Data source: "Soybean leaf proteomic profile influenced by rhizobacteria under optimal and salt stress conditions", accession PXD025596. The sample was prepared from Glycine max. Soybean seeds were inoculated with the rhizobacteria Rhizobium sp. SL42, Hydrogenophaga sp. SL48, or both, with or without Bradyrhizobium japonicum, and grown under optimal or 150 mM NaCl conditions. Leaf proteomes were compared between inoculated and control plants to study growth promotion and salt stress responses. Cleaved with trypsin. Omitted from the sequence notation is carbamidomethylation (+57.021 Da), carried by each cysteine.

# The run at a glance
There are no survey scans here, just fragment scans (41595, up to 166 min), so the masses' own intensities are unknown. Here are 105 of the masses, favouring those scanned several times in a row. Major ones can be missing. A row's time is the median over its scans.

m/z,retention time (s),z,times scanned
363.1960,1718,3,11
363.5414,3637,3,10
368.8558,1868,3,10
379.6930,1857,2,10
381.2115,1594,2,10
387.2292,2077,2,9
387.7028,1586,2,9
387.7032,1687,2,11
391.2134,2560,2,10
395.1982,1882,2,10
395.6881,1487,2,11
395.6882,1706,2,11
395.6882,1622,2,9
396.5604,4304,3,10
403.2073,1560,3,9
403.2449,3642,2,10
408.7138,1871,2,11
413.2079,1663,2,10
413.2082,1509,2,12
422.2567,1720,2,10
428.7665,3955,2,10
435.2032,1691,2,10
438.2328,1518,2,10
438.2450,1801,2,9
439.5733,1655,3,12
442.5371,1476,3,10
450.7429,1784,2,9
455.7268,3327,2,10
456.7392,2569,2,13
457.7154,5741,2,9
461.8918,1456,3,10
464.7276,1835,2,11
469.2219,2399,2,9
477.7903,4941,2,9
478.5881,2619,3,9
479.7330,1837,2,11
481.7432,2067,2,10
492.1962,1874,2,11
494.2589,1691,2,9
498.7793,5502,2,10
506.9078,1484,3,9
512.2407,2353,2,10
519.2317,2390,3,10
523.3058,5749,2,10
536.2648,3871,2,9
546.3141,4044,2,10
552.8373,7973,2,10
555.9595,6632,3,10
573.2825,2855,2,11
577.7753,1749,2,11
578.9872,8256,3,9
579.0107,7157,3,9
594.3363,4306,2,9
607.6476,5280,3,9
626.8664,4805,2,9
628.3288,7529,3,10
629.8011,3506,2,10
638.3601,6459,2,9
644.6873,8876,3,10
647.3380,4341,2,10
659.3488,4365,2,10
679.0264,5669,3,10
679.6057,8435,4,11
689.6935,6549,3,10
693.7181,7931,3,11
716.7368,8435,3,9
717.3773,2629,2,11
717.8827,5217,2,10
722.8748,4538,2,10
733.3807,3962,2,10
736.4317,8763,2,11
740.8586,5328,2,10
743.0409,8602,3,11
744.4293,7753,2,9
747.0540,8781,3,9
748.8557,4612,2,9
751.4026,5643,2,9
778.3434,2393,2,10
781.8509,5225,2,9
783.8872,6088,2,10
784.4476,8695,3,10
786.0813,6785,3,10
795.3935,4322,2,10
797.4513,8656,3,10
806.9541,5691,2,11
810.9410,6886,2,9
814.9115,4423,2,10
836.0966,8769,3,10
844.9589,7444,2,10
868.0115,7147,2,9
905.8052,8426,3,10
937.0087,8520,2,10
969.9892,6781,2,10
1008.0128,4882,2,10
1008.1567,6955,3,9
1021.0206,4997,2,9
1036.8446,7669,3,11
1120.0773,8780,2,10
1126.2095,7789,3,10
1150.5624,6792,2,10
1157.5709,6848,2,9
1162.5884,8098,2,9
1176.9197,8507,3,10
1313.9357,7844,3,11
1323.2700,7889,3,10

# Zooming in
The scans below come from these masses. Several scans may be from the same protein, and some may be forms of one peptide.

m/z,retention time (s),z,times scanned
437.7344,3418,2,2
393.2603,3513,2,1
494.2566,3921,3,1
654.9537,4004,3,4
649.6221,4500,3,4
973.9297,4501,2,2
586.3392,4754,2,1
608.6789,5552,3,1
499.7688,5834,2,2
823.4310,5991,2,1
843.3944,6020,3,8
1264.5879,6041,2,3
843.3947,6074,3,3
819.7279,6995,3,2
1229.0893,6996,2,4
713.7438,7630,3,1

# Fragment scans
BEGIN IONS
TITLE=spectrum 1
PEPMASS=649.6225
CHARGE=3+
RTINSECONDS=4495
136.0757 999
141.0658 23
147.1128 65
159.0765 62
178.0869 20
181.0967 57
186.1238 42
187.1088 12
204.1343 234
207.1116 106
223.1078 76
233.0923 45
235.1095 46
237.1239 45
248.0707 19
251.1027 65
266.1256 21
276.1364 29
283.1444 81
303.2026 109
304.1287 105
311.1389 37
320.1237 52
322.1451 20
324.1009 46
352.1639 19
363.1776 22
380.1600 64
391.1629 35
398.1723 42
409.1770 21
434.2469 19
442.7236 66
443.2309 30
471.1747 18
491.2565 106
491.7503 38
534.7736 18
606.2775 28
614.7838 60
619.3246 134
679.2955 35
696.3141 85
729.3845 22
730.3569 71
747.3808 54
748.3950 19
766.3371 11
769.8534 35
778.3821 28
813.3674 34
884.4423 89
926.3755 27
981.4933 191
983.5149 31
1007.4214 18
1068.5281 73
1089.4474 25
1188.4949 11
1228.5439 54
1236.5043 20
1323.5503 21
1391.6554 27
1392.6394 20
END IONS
Rank 1: GTYSFYCSPHQGAGMVGK - 99%
Labelled peaks: Imm-Y = 136.0757, b2-H2O+ = 141.0658, y1+ = 147.1128, b2+ = 159.0765, y2-H2O+ = 186.1238, y2-NH3+ = 187.1088, y2+ = 204.1343, internal SF-CO = 207.1116, internal YS-CO = 223.1078, internal YS-H2O = 233.0923, internal SF = 235.1095, internal CS = 248.0707, internal YS = 251.1027, internal HQ = 266.1256, internal FY-CO = 283.1444, y3+ = 303.2026, b3-H2O+ = 304.1287, internal FY = 311.1389, b3+ = 322.1451, internal YC = 324.1009, internal PHQ = 363.1776, internal YSF-H2O = 380.1600, b4-H2O+ = 391.1629, internal YSF = 398.1723, b4+ = 409.1770, y4+ = 434.2469, y9++ = 442.7236, y11++ = 534.7736, y12-NH3++ = 606.2775, y12++ = 614.7838, y7+ = 619.3246, y13++ = 696.3141, y8-NH3+ = 730.3569, y8+ = 747.3808, y14++ = 769.8534, y15++ = 813.3674, y9+ = 884.4423, y10+ = 981.4933, y11+ = 1068.5281, y12+ = 1228.5439

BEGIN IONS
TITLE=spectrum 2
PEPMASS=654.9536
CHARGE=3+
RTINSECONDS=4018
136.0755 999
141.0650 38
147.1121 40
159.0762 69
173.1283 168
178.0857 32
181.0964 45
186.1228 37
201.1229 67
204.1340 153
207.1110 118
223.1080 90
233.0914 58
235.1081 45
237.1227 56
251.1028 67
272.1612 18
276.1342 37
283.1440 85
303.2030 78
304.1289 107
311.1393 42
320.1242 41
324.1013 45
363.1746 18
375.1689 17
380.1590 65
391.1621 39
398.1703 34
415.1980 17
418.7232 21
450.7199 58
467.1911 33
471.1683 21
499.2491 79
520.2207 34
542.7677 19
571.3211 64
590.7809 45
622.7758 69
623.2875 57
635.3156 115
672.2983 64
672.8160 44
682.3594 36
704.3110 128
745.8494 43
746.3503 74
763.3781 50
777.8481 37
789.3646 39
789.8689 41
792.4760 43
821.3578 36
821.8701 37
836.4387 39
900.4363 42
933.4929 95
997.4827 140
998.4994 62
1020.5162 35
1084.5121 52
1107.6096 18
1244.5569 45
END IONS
Against scan 1, the neutral mass is about 15.99 Da heavier. Shared peaks include scan 1's b2+, y1+, y2+ and y3+. Moved by the same mass, divided by the ion's charge: scan 1's y7+ to 635.3156, y8+ to 763.3781, y9+ to 900.4363, y9++ to 450.7199, y10+ to 997.4827.
Rank 1: GTYSFYCSPHQGAGM[Oxidation]VGK - 99%
Labelled peaks: Imm-Y = 136.0755, b2-H2O+ = 141.0650, y1+ = 147.1121, b2+ = 159.0762, y2-H2O+ = 186.1228, y2+ = 204.1340, internal SF-CO = 207.1110, internal YS-CO = 223.1080, internal YS-H2O = 233.0914, internal SF = 235.1081, internal YS = 251.1028, internal FY-CO = 283.1440, y3+ = 303.2030, b3-H2O+ = 304.1289, internal FY = 311.1393, internal YC = 324.1013, internal PHQ = 363.1746, internal AGM[Oxidation]V = 375.1689, internal YSF-H2O = 380.1590, b4-H2O+ = 391.1621, internal YSF = 398.1703, y9-CH4SO++ = 418.7232, y9++ = 450.7199, internal FYC = 471.1683, y10++ = 499.2491, y11++ = 542.7677, y7-CH4SO+ = 571.3211, y12-CH4SO++ = 590.7809, y12++ = 622.7758, y7+ = 635.3156, y13++ = 704.3110, y14-CH4SO++ = 745.8494, y8-NH3+ = 746.3503, y8+ = 763.3781, y14++ = 777.8481, y15-CH4SO++ = 789.3646, y15-CH4SO++ 13C = 789.8689, y15++ = 821.3578, y9-CH4SO+ = 836.4387, y9+ = 900.4363, y10-CH4SO+ = 933.4929, y10+ = 997.4827, y11-CH4SO+ = 1020.5162, y11+ = 1084.5121, y12+ = 1244.5569

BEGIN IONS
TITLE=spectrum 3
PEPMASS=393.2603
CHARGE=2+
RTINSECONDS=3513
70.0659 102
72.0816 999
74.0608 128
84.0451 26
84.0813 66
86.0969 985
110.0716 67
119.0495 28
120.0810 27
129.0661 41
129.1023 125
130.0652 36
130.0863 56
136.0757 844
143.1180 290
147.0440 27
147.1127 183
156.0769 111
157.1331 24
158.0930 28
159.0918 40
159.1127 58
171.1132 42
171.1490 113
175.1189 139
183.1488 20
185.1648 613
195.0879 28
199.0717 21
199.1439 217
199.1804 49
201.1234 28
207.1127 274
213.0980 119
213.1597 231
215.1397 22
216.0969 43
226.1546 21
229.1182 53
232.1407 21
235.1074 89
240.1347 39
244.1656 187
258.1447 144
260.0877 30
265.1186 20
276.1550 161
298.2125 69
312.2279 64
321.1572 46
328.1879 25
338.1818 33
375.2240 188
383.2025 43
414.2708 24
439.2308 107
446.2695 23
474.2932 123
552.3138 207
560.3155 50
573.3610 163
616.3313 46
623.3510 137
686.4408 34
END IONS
Rank 1: VLVVVEK - 99%
Labelled peaks: Imm-V = 72.0816, Imm-E-H2O = 84.0451, Imm-K-NH3 = 84.0813, Imm-L/I = 86.0969, y1-H2O+ = 129.1023, y1-NH3+ = 130.0863, y1+ = 147.1127, internal VV-CO = 171.1490, a2+ = 185.1648, internal VV = 199.1439, internal VE-CO = 201.1234, b2+ = 213.1597, internal VE = 229.1182, y2-H2O+ = 258.1447, y2+ = 276.1550, internal VVV = 298.2125, b3+ = 312.2279, internal VVE = 328.1879, y3+ = 375.2240, y4+ = 474.2932, y5+ = 573.3610, y6+ = 686.4408

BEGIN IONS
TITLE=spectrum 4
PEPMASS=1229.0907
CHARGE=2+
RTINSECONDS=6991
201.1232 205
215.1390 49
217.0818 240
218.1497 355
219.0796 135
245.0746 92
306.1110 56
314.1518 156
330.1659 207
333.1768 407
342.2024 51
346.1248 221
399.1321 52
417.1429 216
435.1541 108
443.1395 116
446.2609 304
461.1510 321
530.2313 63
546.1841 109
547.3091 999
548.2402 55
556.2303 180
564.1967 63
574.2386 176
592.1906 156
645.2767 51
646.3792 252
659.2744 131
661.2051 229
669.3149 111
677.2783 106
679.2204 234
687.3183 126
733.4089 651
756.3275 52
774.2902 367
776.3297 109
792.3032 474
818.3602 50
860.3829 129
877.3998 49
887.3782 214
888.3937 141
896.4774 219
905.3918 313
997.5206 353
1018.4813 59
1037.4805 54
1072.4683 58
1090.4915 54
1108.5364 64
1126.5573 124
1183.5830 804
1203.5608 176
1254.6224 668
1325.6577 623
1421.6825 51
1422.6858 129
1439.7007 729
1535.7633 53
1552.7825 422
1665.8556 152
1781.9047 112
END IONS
Rank 1: ISMSEEDLLNAAGETYSVTLDAK - 99%
Labelled peaks: b2+ = 201.1232, internal TL = 215.1390, internal SE = 217.0818, y2+ = 218.1497, internal SM = 219.0796, internal ED = 245.0746, internal SMS = 306.1110, b3-H2O+ = 314.1518, internal TLD = 330.1659, y3+ = 333.1768, internal DLL = 342.2024, internal SEE = 346.1248, internal SMSE = 435.1541, y4+ = 446.2609, internal SEED = 461.1510, b5-H2O+ = 530.2313, y5+ = 547.3091, b5+ = 548.2402, y6+ = 646.3792, b6-H2O+ = 659.2744, b6+ = 677.2783, y7+ = 733.4089, b7-H2O+ = 774.2902, b7+ = 792.3032, a8+ = 877.3998, b8-H2O+ = 887.3782, y8+ = 896.4774, b8+ = 905.3918, y9+ = 997.5206, b9+ = 1018.4813, y10+ = 1126.5573, y11+ = 1183.5830, b11+ = 1203.5608, y12+ = 1254.6224, y13+ = 1325.6577, y14-H2O+ = 1421.6825, y14-NH3+ = 1422.6858, y14+ = 1439.7007, y15-NH3+ = 1535.7633, y15+ = 1552.7825, y16+ = 1665.8556

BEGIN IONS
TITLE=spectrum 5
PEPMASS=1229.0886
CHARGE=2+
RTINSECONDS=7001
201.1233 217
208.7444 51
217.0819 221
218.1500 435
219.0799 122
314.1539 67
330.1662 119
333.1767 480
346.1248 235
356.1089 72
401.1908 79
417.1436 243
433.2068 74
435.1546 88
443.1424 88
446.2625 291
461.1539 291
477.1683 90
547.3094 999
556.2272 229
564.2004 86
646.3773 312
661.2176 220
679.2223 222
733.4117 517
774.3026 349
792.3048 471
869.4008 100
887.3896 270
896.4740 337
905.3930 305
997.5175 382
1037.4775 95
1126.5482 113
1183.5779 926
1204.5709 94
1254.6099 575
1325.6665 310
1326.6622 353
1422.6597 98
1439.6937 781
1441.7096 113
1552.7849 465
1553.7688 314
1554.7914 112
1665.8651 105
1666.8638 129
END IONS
The same precursor as scan 4 and at about the same time. The peaks in common include scan 4's y9+, y10+, y11+, y12+, y13+, y14+, y15+ and y16+.
Rank 1: ISMSEEDLLNAAGETYSVTLDAK - 99%
Labelled peaks: b2+ = 201.1233, internal SE = 217.0819, y2+ = 218.1500, internal SM = 219.0799, b3-H2O+ = 314.1539, internal TLD = 330.1662, y3+ = 333.1767, internal SEE = 346.1248, b4-H2O+ = 401.1908, internal SMSE = 435.1546, y4+ = 446.2625, internal SEED = 461.1539, internal MSEE = 477.1683, y5+ = 547.3094, y6+ = 646.3773, y7+ = 733.4117, b7-H2O+ = 774.3026, b7+ = 792.3048, b8-H2O+ = 887.3896, y8+ = 896.4740, b8+ = 905.3930, y9+ = 997.5175, y10+ = 1126.5482, y11+ = 1183.5779, y12+ = 1254.6099, y13+ = 1325.6665, y13+ 13C = 1326.6622, y14-NH3+ = 1422.6597, y14+ = 1439.6937, y15+ = 1552.7849, y16+ = 1665.8651, y16+ 13C = 1666.8638

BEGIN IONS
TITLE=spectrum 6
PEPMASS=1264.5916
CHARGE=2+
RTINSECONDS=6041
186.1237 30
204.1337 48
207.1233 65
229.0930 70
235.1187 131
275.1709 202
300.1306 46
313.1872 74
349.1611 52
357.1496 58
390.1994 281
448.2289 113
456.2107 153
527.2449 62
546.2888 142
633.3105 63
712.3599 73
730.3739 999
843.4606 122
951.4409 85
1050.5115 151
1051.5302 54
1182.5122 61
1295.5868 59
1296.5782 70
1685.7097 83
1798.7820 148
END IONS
Rank 1: NNAGFPHNVVFDEDEIPSGVDAGK - 99%
Labelled peaks: y2-H2O+ = 186.1237, y2+ = 204.1337, internal PH-CO = 207.1233, b2+ = 229.0930, internal PH = 235.1187, y3+ = 275.1709, b3+ = 300.1306, internal NVV = 313.1872, internal PHN = 349.1611, b4+ = 357.1496, y4+ = 390.1994, internal PHNV = 448.2289, internal PSGVD = 456.2107, internal PSGVDA = 527.2449, y6+ = 546.2888, y7+ = 633.3105, y8-H2O+ = 712.3599, y8+ = 730.3739, y9+ = 843.4606, b9+ = 951.4409, b10+ = 1050.5115, b23-H2O++ = 1182.5122, b12-NH3+ = 1295.5868, b15+ = 1685.7097, b16+ = 1798.7820

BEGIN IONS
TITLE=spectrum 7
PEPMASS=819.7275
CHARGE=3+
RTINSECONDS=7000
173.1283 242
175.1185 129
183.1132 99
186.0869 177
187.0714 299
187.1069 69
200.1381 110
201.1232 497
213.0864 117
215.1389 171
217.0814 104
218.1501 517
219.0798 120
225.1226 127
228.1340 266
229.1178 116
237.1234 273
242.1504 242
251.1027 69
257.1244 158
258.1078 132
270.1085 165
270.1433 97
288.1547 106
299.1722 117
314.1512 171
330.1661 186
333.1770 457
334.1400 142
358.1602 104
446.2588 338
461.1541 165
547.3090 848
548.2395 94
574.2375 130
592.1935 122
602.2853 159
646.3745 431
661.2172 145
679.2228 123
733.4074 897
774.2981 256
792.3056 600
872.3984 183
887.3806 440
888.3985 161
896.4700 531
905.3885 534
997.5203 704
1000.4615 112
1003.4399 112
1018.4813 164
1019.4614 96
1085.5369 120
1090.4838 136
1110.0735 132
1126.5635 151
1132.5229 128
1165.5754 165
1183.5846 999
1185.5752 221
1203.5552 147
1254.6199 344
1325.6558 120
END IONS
The same neutral mass as scan 5, at another charge and at about the same time. Shared peaks include that scan's y6+, y7+, y8+, y9+, y10+, y11+, y12+ and y13+.
Rank 1: ISMSEEDLLNAAGETYSVTLDAK - 99%
Labelled peaks: a2+ = 173.1283, b2-H2O+ = 183.1132, internal NA = 186.0869, internal GE = 187.0714, internal SV = 187.1069, y2-H2O+ = 200.1381, b2+ = 201.1232, internal TL = 215.1389, internal SE = 217.0814, y2+ = 218.1501, internal SM = 219.0798, internal LN = 228.1340, internal DL = 229.1178, internal YS = 251.1027, internal NAA = 257.1244, internal AGE = 258.1078, internal SVT-H2O = 270.1433, internal SVT = 288.1547, internal LNA = 299.1722, b3-H2O+ = 314.1512, internal TLD = 330.1661, y3+ = 333.1770, internal EDL = 358.1602, y4+ = 446.2588, internal SEED = 461.1541, y5+ = 547.3090, b5+ = 548.2395, y6+ = 646.3745, y7+ = 733.4074, b7-H2O+ = 774.2981, b7+ = 792.3056, b8-H2O+ = 887.3806, y8+ = 896.4700, b8+ = 905.3885, y9+ = 997.5203, b9-H2O+ = 1000.4615, b9+ = 1018.4813, y10+ = 1126.5635, b10+ = 1132.5229, y11-H2O+ = 1165.5754, y11+ = 1183.5846, b11+ = 1203.5552, y12+ = 1254.6199, y13+ = 1325.6558

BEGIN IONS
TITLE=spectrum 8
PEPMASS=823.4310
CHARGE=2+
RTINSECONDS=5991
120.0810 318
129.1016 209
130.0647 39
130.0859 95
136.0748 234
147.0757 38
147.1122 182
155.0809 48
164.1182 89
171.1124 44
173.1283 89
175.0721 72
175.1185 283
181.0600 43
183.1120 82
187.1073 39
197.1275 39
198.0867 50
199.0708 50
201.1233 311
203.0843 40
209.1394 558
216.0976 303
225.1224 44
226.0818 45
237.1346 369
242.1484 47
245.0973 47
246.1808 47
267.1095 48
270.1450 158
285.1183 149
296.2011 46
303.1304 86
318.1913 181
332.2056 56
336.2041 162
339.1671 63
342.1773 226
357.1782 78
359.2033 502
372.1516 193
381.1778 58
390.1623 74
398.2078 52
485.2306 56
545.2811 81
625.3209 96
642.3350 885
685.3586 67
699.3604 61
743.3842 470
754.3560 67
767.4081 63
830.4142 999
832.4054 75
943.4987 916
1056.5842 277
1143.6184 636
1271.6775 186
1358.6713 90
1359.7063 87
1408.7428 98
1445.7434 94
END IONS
Rank 1: LSSSQSLLSTPWPSR - 99%
Labelled peaks: internal SS-CO = 147.0757, a2+ = 173.1283, internal SS = 175.0721, y1+ = 175.1185, b2-H2O+ = 183.1120, internal SQ-H2O = 198.0867, b2+ = 201.1233, internal SQ = 216.0976, b3-H2O+ = 270.1450, internal SSQ-H2O = 285.1183, internal SSQ = 303.1304, y3-NH3+ = 342.1773, b4-H2O+ = 357.1782, y3+ = 359.2033, internal SSSQ = 390.1623, b5-H2O+ = 485.2306, y4+ = 545.2811, y5+ = 642.3350, y6+ = 743.3842, y7+ = 830.4142, y8+ = 943.4987, y9+ = 1056.5842, y10+ = 1143.6184, y11+ = 1271.6775, y13+ = 1445.7434

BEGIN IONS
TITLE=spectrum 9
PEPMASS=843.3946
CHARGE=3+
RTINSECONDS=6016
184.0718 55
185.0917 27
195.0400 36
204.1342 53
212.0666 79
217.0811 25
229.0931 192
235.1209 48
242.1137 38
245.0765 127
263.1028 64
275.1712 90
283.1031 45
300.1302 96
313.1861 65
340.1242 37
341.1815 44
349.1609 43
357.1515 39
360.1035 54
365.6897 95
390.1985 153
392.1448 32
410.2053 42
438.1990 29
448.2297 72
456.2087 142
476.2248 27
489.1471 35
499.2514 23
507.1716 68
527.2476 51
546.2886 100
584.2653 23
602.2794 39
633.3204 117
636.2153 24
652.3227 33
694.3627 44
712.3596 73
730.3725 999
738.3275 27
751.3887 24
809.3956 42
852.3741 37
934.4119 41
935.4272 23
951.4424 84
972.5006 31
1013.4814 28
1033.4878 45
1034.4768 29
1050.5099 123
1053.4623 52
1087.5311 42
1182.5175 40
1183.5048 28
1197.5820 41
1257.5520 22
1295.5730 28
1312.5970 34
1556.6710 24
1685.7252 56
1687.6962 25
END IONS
Same neutral mass as scan 6, at another charge and at about the same time. The peaks in common include that scan's b10+, b15+, y2+, y3+, y4+, y6+, y7+ and y8+.
Rank 1: NNAGFPHNVVFDEDEIPSGVDAGK - 99%
Labelled peaks: internal PS = 185.0917, y2+ = 204.1342, b2-NH3+ = 212.0666, internal DE-CO = 217.0811, b2+ = 229.0931, internal PH = 235.1209, internal PSG = 242.1137, internal DE = 245.0765, internal FD = 263.1028, y3+ = 275.1712, b3-NH3+ = 283.1031, b3+ = 300.1302, internal NVV = 313.1861, b4-NH3+ = 340.1242, internal PSGV = 341.1815, internal PHN = 349.1609, b4+ = 357.1515, internal DED = 360.1035, y8++ = 365.6897, y4+ = 390.1985, internal FDE = 392.1448, internal PHNV = 448.2297, internal PSGVD = 456.2087, b9++ = 476.2248, internal DEDE = 489.1471, internal FDED = 507.1716, internal PSGVDA = 527.2476, y6+ = 546.2886, y7+ = 633.3204, internal PHNVVF = 694.3627, y8-H2O+ = 712.3596, y8+ = 730.3725, b7+ = 738.3275, b8+ = 852.3741, b9-NH3+ = 934.4119, b9+ = 951.4424, y10+ = 972.5006, b10-NH3+ = 1033.4878, b10+ = 1050.5099, y11+ = 1087.5311, b11+ = 1197.5820, b12-NH3+ = 1295.5730, b12+ = 1312.5970, b14+ = 1556.6710, b15+ = 1685.7252

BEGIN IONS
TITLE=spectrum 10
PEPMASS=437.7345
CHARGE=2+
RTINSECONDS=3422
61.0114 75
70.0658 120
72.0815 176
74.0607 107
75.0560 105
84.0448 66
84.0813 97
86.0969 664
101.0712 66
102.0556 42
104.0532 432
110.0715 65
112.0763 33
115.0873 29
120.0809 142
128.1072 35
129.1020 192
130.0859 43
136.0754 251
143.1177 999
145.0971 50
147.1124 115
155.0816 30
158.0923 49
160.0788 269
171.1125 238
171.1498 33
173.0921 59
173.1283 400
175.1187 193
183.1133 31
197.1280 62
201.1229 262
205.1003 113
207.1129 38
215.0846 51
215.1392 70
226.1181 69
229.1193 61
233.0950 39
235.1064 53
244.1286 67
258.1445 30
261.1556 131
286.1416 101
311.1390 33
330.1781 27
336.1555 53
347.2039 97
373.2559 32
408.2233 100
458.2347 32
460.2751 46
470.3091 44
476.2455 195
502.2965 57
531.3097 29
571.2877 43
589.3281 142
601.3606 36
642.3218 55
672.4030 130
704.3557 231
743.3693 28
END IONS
Rank 1: GIDIETAR - 99%
Labelled peaks: Imm-T = 74.0607, Imm-E-H2O = 84.0448, Imm-L/I = 86.0969, Imm-E = 102.0556, a2+ = 143.1177, y1-NH3+ = 158.0923, b2+ = 171.1125, y1+ = 175.1187, a3+ = 258.1445, b3+ = 286.1416, y3-NH3+ = 330.1781, y3+ = 347.2039, y4-H2O+ = 458.2347, y4+ = 476.2455, y5+ = 589.3281, y6+ = 704.3557
Probably co-isolated: MTAYFNK (2+, m/z 437.71): y1+ = 147.1124, b2+ = 233.0950, y2+ = 261.1556, y3+ = 408.2233, y4+ = 571.2877, y5+ = 642.3218, y6+ = 743.3693

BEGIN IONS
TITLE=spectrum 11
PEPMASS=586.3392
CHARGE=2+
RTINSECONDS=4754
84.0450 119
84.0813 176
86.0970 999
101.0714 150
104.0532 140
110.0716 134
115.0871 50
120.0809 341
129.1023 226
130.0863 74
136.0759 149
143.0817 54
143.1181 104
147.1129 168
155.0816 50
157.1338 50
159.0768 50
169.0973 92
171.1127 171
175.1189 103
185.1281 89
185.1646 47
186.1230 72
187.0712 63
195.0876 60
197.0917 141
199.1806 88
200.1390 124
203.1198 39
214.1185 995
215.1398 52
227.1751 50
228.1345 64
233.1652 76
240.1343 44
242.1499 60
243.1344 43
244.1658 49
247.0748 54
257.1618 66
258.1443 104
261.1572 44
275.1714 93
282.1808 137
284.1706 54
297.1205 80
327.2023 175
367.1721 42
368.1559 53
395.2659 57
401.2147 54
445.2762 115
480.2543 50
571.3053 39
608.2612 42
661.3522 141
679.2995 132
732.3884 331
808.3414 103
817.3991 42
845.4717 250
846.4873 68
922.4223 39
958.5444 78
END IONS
Rank 1: VNILASEGLQK - 99%
Labelled peaks: Imm-E-H2O = 84.0450, Imm-K-NH3 = 84.0813, Imm-L/I = 86.0970, Imm-Q = 101.0714, y1-H2O+ = 129.1023, y1-NH3+ = 130.0863, internal GL-CO = 143.1181, y1+ = 147.1129, internal LA-CO = 157.1338, internal AS = 159.0768, internal GL = 171.1127, internal LA = 185.1281, a2+ = 186.1230, internal EG = 187.0712, b2-NH3+ = 197.0917, internal IL-CO = 199.1806, internal NI-CO = 200.1390, b2+ = 214.1185, internal IL = 227.1751, internal NI = 228.1345, internal LQ = 242.1499, y2-H2O+ = 257.1618, y2-NH3+ = 258.1443, y2+ = 275.1714, b3+ = 327.2023, y4+ = 445.2762, y6+ = 661.3522, y7+ = 732.3884, y8+ = 845.4717

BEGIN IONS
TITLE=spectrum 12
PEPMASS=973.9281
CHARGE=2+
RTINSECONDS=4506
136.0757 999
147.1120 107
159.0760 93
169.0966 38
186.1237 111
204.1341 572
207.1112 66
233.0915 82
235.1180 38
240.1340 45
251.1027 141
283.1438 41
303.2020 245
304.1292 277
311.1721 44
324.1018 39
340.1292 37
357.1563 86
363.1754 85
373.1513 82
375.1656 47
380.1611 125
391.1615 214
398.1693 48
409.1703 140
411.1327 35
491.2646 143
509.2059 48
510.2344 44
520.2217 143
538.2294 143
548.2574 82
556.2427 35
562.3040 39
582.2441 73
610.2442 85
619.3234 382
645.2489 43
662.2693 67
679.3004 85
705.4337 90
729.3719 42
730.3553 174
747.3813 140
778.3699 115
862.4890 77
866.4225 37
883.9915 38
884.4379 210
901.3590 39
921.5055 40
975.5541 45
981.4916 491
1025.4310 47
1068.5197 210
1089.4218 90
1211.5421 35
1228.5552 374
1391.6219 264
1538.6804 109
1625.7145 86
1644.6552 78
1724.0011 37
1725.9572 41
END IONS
The same neutral mass as scan 1, in a different charge state and at about the same time. The peaks in common include scan 1's y2+, y3+, y7+, y8+, y9+, y10+, y11+ and y12+.
Rank 1: GTYSFYCSPHQGAGMVGK - 99%
Labelled peaks: Imm-Y = 136.0757, y1+ = 147.1120, b2+ = 159.0760, y2-H2O+ = 186.1237, y2+ = 204.1341, internal YS-H2O = 233.0915, internal PH = 235.1180, internal YS = 251.1027, y3+ = 303.2020, b3-H2O+ = 304.1292, internal YC = 324.1018, internal PHQ = 363.1754, internal YSF-H2O = 380.1611, b4-H2O+ = 391.1615, internal YSF = 398.1693, b4+ = 409.1703, internal YCS = 411.1327, y5+ = 491.2646, b5-H2O+ = 538.2294, internal PHQGAG = 548.2574, b5+ = 556.2427, y6+ = 562.3040, y7+ = 619.3234, y8-NH3+ = 730.3553, y8+ = 747.3813, y9+ = 884.4379, y10+ = 981.4916, y11+ = 1068.5197, y12+ = 1228.5552, y13+ = 1391.6219, y14+ = 1538.6804, y15+ = 1625.7145, b15+ = 1644.6552

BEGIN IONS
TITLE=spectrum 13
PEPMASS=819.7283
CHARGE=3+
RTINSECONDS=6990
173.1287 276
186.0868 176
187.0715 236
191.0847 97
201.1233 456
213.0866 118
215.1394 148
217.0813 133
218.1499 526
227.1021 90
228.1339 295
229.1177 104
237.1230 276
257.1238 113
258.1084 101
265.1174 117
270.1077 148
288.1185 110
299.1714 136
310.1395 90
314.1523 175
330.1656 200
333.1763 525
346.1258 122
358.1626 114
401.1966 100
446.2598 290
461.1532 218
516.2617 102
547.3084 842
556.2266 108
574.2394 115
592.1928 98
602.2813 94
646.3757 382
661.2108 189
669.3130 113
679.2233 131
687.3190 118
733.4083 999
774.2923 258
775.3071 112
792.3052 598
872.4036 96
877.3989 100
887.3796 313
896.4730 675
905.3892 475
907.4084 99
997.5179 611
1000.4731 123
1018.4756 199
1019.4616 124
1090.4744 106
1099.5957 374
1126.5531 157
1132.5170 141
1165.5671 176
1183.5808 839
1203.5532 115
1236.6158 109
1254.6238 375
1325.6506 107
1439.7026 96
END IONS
Same neutral mass as scan 5, at another charge and at about the same time. Shared peaks include that scan's y7+, y8+, y9+, y10+, y11+, y12+, y13+ and y14+.
Rank 1: ISMSEEDLLNAAGETYSVTLDAK - 99%
Labelled peaks: a2+ = 173.1287, internal NA = 186.0868, internal GE = 187.0715, b2+ = 201.1233, internal TL = 215.1394, internal SE = 217.0813, y2+ = 218.1499, internal LN = 228.1339, internal DL = 229.1177, internal TY-CO = 237.1230, internal NAA = 257.1238, internal AGE = 258.1084, internal TY = 265.1174, internal GET-H2O = 270.1077, internal GET = 288.1185, internal LNA = 299.1714, b3-H2O+ = 314.1523, internal TLD = 330.1656, y3+ = 333.1763, internal SEE = 346.1258, internal EDL = 358.1626, y4+ = 446.2598, internal SEED = 461.1532, y5+ = 547.3084, y6+ = 646.3757, y7+ = 733.4083, b7-H2O+ = 774.2923, b7+ = 792.3052, a8+ = 877.3989, b8-H2O+ = 887.3796, y8+ = 896.4730, b8+ = 905.3892, y9+ = 997.5179, b9-H2O+ = 1000.4731, b9+ = 1018.4756, y10+ = 1126.5531, b10+ = 1132.5170, y11-H2O+ = 1165.5671, y11+ = 1183.5808, b11+ = 1203.5532, y12-H2O+ = 1236.6158, y12+ = 1254.6238, y13+ = 1325.6506, y14+ = 1439.7026

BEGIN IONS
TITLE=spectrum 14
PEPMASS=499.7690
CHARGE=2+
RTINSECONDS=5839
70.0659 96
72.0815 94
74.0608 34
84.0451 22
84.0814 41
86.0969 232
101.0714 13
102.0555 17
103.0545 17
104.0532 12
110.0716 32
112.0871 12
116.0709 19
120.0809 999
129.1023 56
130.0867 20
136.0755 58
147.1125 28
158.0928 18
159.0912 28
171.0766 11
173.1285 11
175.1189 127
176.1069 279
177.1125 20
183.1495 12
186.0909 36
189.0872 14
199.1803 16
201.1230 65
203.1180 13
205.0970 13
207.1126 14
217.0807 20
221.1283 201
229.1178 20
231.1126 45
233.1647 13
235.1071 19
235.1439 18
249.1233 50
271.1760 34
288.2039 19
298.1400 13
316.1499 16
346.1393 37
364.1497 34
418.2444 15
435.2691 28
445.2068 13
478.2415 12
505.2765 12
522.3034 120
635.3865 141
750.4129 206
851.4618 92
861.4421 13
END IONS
Rank 1: FTDLSFIR - 99%
Labelled peaks: Imm-T = 74.0608, Imm-L/I = 86.0969, Imm-R-NH3 = 112.0871, Imm-F = 120.0809, y1-NH3+ = 158.0928, internal LS-CO = 173.1285, y1+ = 175.1189, internal TD-CO = 189.0872, internal LS = 201.1230, internal SF-CO = 207.1126, internal TD = 217.0807, a2+ = 221.1283, internal DL = 229.1178, b2-H2O+ = 231.1126, internal SF = 235.1071, b2+ = 249.1233, y2-NH3+ = 271.1760, y2+ = 288.2039, internal DLS-H2O = 298.1400, internal DLS = 316.1499, b3-H2O+ = 346.1393, b3+ = 364.1497, y3-NH3+ = 418.2444, y3+ = 435.2691, y4-NH3+ = 505.2765, y4+ = 522.3034, y5+ = 635.3865, y6+ = 750.4129, y7+ = 851.4618

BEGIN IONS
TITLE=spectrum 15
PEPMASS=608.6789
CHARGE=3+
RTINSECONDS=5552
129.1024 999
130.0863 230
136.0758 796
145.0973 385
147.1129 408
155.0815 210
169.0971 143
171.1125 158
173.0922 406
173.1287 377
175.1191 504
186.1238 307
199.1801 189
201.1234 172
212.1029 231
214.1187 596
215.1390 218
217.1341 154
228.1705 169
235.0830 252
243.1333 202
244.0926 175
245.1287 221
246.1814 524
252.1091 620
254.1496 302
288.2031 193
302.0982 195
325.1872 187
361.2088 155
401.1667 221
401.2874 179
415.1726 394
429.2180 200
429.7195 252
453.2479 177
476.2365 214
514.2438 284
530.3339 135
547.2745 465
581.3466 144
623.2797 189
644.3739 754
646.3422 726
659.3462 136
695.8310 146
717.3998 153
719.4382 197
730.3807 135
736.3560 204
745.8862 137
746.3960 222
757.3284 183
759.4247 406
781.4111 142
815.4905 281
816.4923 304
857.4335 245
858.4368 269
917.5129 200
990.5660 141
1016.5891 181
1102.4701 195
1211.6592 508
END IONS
Rank 1: ATVNVKPNLQIVADDVK - 99%
Labelled peaks: y1-H2O+ = 129.1024, y1-NH3+ = 130.0863, a2+ = 145.0973, y1+ = 147.1129, b2-H2O+ = 155.0815, b2+ = 173.0922, y2-H2O+ = 228.1705, y2+ = 246.1814, b3-H2O+ = 254.1496, internal ADD = 302.0982, internal PNL = 325.1872, y3+ = 361.2088, internal VADD = 401.1667, internal PNLQ = 453.2479, y4+ = 476.2365, y5+ = 547.2745, y6+ = 646.3422, y7+ = 759.4247, b15-NH3++ = 781.4111, y11+ = 1211.6592

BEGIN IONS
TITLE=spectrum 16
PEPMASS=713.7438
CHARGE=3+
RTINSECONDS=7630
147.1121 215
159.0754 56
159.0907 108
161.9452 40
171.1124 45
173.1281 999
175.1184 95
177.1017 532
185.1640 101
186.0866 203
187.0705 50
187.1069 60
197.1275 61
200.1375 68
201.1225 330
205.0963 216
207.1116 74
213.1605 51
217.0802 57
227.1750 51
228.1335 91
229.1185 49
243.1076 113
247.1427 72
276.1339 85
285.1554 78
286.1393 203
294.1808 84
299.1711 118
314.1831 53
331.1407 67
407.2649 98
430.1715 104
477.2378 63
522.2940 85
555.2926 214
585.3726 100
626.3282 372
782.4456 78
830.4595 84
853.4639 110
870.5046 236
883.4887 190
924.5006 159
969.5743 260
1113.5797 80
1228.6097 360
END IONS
Rank 1: GFAGNIVLGDIIVAVDNKPVK - 90%
Labelled peaks: y1+ = 147.1121, a2+ = 177.1017, b2+ = 205.0963, internal AGN = 243.1076, b3+ = 276.1339, internal GNI = 285.1554, internal LGD = 286.1393, b5-NH3+ = 430.1715, y5+ = 585.3726, y7-NH3+ = 782.4456, y8+ = 870.5046, y9+ = 969.5743

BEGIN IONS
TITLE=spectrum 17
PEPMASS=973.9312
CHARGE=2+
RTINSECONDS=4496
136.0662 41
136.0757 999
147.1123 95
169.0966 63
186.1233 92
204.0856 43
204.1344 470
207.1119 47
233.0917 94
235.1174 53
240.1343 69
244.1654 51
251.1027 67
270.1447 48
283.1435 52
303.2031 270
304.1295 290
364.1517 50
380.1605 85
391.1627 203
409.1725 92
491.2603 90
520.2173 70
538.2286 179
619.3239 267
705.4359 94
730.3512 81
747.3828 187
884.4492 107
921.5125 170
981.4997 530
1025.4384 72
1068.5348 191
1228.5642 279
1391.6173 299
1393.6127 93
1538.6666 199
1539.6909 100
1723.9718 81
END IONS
The same neutral mass as scan 1, in a different charge state and at about the same time. Shared peaks include that scan's y2+, y3+, y7+, y8+, y9+, y10+, y11+ and y12+.
Rank 1: GTYSFYCSPHQGAGMVGK - 99%
Labelled peaks: Imm-Y = 136.0757, y1+ = 147.1123, y2-H2O+ = 186.1233, y2+ = 204.1344, internal YS-H2O = 233.0917, internal PH = 235.1174, internal YS = 251.1027, y3+ = 303.2031, b3-H2O+ = 304.1295, b4-H2O+ = 391.1627, b4+ = 409.1725, y5+ = 491.2603, b5-H2O+ = 538.2286, y7+ = 619.3239, y8-NH3+ = 730.3512, y8+ = 747.3828, y9+ = 884.4492, y10+ = 981.4997, y11+ = 1068.5348, y12+ = 1228.5642, y13+ = 1391.6173, y14+ = 1538.6666

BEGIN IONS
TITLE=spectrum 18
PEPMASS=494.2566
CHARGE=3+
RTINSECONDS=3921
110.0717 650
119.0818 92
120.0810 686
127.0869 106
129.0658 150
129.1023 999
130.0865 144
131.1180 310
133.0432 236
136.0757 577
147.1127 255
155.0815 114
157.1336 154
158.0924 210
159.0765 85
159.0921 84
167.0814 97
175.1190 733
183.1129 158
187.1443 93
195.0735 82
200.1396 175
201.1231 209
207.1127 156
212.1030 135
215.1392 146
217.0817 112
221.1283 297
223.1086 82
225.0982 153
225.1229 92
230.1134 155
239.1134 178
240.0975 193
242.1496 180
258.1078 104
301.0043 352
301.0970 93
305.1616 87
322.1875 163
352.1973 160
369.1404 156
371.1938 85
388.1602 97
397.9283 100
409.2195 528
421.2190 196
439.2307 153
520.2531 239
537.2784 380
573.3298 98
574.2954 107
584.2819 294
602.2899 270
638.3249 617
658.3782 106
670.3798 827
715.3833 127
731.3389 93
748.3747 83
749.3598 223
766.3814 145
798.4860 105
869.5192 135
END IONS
Rank 1: LTHSYIQTQSFR - 99%
Labelled peaks: Imm-H = 110.0717, Imm-F = 120.0810, Imm-Y = 136.0757, y1-NH3+ = 158.0924, y1+ = 175.1190, a2+ = 187.1443, internal QT-H2O = 212.1030, b2+ = 215.1392, internal HS = 225.0982, internal QT = 230.1134, internal TH = 239.1134, internal IQ = 242.1496, y2-NH3+ = 305.1616, y2+ = 322.1875, b3+ = 352.1973, internal HSY = 388.1602, y3+ = 409.2195, b4-H2O+ = 421.2190, b4+ = 439.2307, y4-NH3+ = 520.2531, y4+ = 537.2784, a5+ = 574.2954, b5-H2O+ = 584.2819, b5+ = 602.2899, y5+ = 638.3249, b6+ = 715.3833, y6-H2O+ = 748.3747, y6-NH3+ = 749.3598, y6+ = 766.3814

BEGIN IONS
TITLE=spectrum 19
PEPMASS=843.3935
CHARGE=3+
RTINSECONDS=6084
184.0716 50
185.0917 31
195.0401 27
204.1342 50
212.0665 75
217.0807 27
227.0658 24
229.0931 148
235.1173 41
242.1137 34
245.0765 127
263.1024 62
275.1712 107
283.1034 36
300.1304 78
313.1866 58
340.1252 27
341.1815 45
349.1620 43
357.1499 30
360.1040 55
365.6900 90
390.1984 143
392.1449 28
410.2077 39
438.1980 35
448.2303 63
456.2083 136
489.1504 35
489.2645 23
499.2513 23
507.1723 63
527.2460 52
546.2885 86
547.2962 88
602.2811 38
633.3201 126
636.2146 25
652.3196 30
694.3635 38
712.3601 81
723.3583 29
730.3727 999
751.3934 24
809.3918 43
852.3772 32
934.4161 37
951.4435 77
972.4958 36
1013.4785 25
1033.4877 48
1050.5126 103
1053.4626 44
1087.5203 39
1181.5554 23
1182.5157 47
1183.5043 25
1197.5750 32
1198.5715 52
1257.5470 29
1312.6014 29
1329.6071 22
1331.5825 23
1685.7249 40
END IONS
Same precursor as scan 9. The peaks in common include that scan's y3+, y4+, y6+, y7+, y8+, y8++, y10+ and y11+.
Rank 1: NNAGFPHNVVFDEDEIPSGVDAGK - 99%
Labelled peaks: internal PS = 185.0917, y2+ = 204.1342, b2-NH3+ = 212.0665, internal DE-CO = 217.0807, internal DE-H2O = 227.0658, b2+ = 229.0931, internal PH = 235.1173, internal PSG = 242.1137, internal DE = 245.0765, internal FD = 263.1024, y3+ = 275.1712, b3-NH3+ = 283.1034, b3+ = 300.1304, internal NVV = 313.1866, b4-NH3+ = 340.1252, internal PSGV = 341.1815, internal PHN = 349.1620, b4+ = 357.1499, internal DED = 360.1040, y8++ = 365.6900, y4+ = 390.1984, internal FDE = 392.1449, internal PHNV = 448.2303, internal PSGVD = 456.2083, y5+ = 489.2645, internal FDED = 507.1723, internal PSGVDA = 527.2460, y6+ = 546.2885, internal PHNVV = 547.2962, y7+ = 633.3201, internal PHNVVF = 694.3635, y8-H2O+ = 712.3601, y8+ = 730.3727, b8+ = 852.3772, b9-NH3+ = 934.4161, b9+ = 951.4435, y10+ = 972.4958, b10-NH3+ = 1033.4877, b10+ = 1050.5126, y11+ = 1087.5203, b11+ = 1197.5750, b12+ = 1312.6014, b15+ = 1685.7249

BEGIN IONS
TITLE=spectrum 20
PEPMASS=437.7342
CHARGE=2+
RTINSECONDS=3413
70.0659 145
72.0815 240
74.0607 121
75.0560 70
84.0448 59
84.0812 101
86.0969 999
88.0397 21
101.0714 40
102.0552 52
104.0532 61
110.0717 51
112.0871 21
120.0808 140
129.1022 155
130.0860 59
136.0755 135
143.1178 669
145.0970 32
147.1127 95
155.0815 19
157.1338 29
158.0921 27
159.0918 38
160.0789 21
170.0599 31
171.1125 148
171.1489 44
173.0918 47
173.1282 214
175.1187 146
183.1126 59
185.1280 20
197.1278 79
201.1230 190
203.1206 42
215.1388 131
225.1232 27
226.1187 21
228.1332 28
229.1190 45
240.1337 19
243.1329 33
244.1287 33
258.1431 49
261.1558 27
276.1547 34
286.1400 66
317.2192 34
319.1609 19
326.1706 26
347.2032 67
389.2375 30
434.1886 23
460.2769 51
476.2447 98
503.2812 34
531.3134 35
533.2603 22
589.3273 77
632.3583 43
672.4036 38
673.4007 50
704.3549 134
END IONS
Same precursor as scan 10 and at about the same time. Recurring here: that scan's b2+, b3+, y1+, y3+, y4+, y5+ and y6+.
Rank 1: GIDIETAR - 98%
Labelled peaks: Imm-T = 74.0607, Imm-E-H2O = 84.0448, Imm-L/I = 86.0969, Imm-D = 88.0397, Imm-E = 102.0552, Imm-R-NH3 = 112.0871, a2+ = 143.1178, internal TA-CO = 145.0970, internal TA-H2O = 155.0815, y1-NH3+ = 158.0921, b2+ = 171.1125, internal TA = 173.0918, y1+ = 175.1187, internal ID-CO = 201.1230, internal IE-CO = 215.1388, internal IE-H2O = 225.1232, internal ID = 229.1190, internal IE = 243.1329, a3+ = 258.1431, b3+ = 286.1400, y3+ = 347.2032, y4+ = 476.2447, y5+ = 589.3273, y6+ = 704.3549

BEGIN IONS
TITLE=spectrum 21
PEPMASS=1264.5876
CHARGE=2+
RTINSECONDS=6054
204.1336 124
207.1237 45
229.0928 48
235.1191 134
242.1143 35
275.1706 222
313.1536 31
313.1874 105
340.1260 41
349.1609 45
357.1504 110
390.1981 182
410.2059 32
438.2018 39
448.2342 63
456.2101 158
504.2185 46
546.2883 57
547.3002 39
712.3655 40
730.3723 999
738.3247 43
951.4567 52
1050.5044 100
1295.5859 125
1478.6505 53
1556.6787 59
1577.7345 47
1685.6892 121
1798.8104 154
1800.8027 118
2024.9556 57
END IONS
Same neutral mass as scan 9, at another charge. Recurring here: scan 9's b7+, b10+, b14+, y2+, y3+, y4+, y6+ and y8+.
Rank 1: NNAGFPHNVVFDEDEIPSGVDAGK - 99%
Labelled peaks: y2+ = 204.1336, internal PH-CO = 207.1237, b2+ = 229.0928, internal PH = 235.1191, internal PSG = 242.1143, y3+ = 275.1706, internal NVV = 313.1874, b4-NH3+ = 340.1260, internal PHN = 349.1609, b4+ = 357.1504, y4+ = 390.1981, internal PSGVD = 456.2101, b5+ = 504.2185, y6+ = 546.2883, internal PHNVV = 547.3002, y8-H2O+ = 712.3655, y8+ = 730.3723, b7+ = 738.3247, b10+ = 1050.5044, b12-NH3+ = 1295.5859, y14+ = 1478.6505, b14+ = 1556.6787, y15+ = 1577.7345, b16+ = 1798.8104, y19+ = 2024.9556

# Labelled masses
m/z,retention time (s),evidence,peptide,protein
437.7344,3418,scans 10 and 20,GIDIETAR,SUF system FeS cluster assembly SufBD core domain-containing protein (I1LH06)
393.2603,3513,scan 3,VLVVVEK,SUF system FeS cluster assembly SufBD core domain-containing protein (I1LH06)
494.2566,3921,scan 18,LTHSYIQTQSFR,SUF system FeS cluster assembly SufBD core domain-containing protein (I1LH06)
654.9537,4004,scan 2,GTYSFYCSPHQGAGM[Oxidation]VGK,Plastocyanin (C6SVR0)
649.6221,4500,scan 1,GTYSFYCSPHQGAGMVGK,Plastocyanin (C6SVR0)
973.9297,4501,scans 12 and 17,GTYSFYCSPHQGAGMVGK,Plastocyanin (C6SVR0)
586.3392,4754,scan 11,VNILASEGLQK,PDZ domain-containing protein (A0A0R0GJ52)
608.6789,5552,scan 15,ATVNVKPNLQIVADDVK,SUF system FeS cluster assembly SufBD core domain-containing protein (I1LH06)
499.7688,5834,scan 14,FTDLSFIR,SUF system FeS cluster assembly SufBD core domain-containing protein (I1LH06)
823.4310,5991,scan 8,LSSSQSLLSTPWPSR,SUF system FeS cluster assembly SufBD core domain-containing protein (I1LH06)
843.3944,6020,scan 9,NNAGFPHNVVFDEDEIPSGVDAGK,Plastocyanin (C6SVR0)
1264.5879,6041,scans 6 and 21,NNAGFPHNVVFDEDEIPSGVDAGK,Plastocyanin (C6SVR0)
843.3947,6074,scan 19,NNAGFPHNVVFDEDEIPSGVDAGK,Plastocyanin (C6SVR0)
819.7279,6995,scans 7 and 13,ISMSEEDLLNAAGETYSVTLDAK,Plastocyanin (C6SVR0)
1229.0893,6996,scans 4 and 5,ISMSEEDLLNAAGETYSVTLDAK,Plastocyanin (C6SVR0)
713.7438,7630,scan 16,GFAGNIVLGDIIVAVDNKPVK,PDZ domain-containing protein (A0A0R0GJ52)

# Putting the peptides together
- Scans 1, 2, 4, 5, 6, 7, 9, 12, 13, 17, 19 and 21: 3 peptides of Plastocyanin (LOC100499708, C6SVR0). These scans cover residues 99-163 of its 167 residues.
- Scans 3, 8, 10, 14, 15, 18 and 20: 6 peptides of SUF system FeS cluster assembly SufBD core domain-containing protein (LOC100791104, I1LH06). These scans cover residues 69-83, 90-97, 202-208, 245-256, 374-390 and 412-419 of its 456 residues.
- Scans 11 and 16: 2 peptides of PDZ domain-containing protein (LOC100804040, A0A0R0GJ52). These scans cover residues 201-211 and 399-419 of its 459 residues.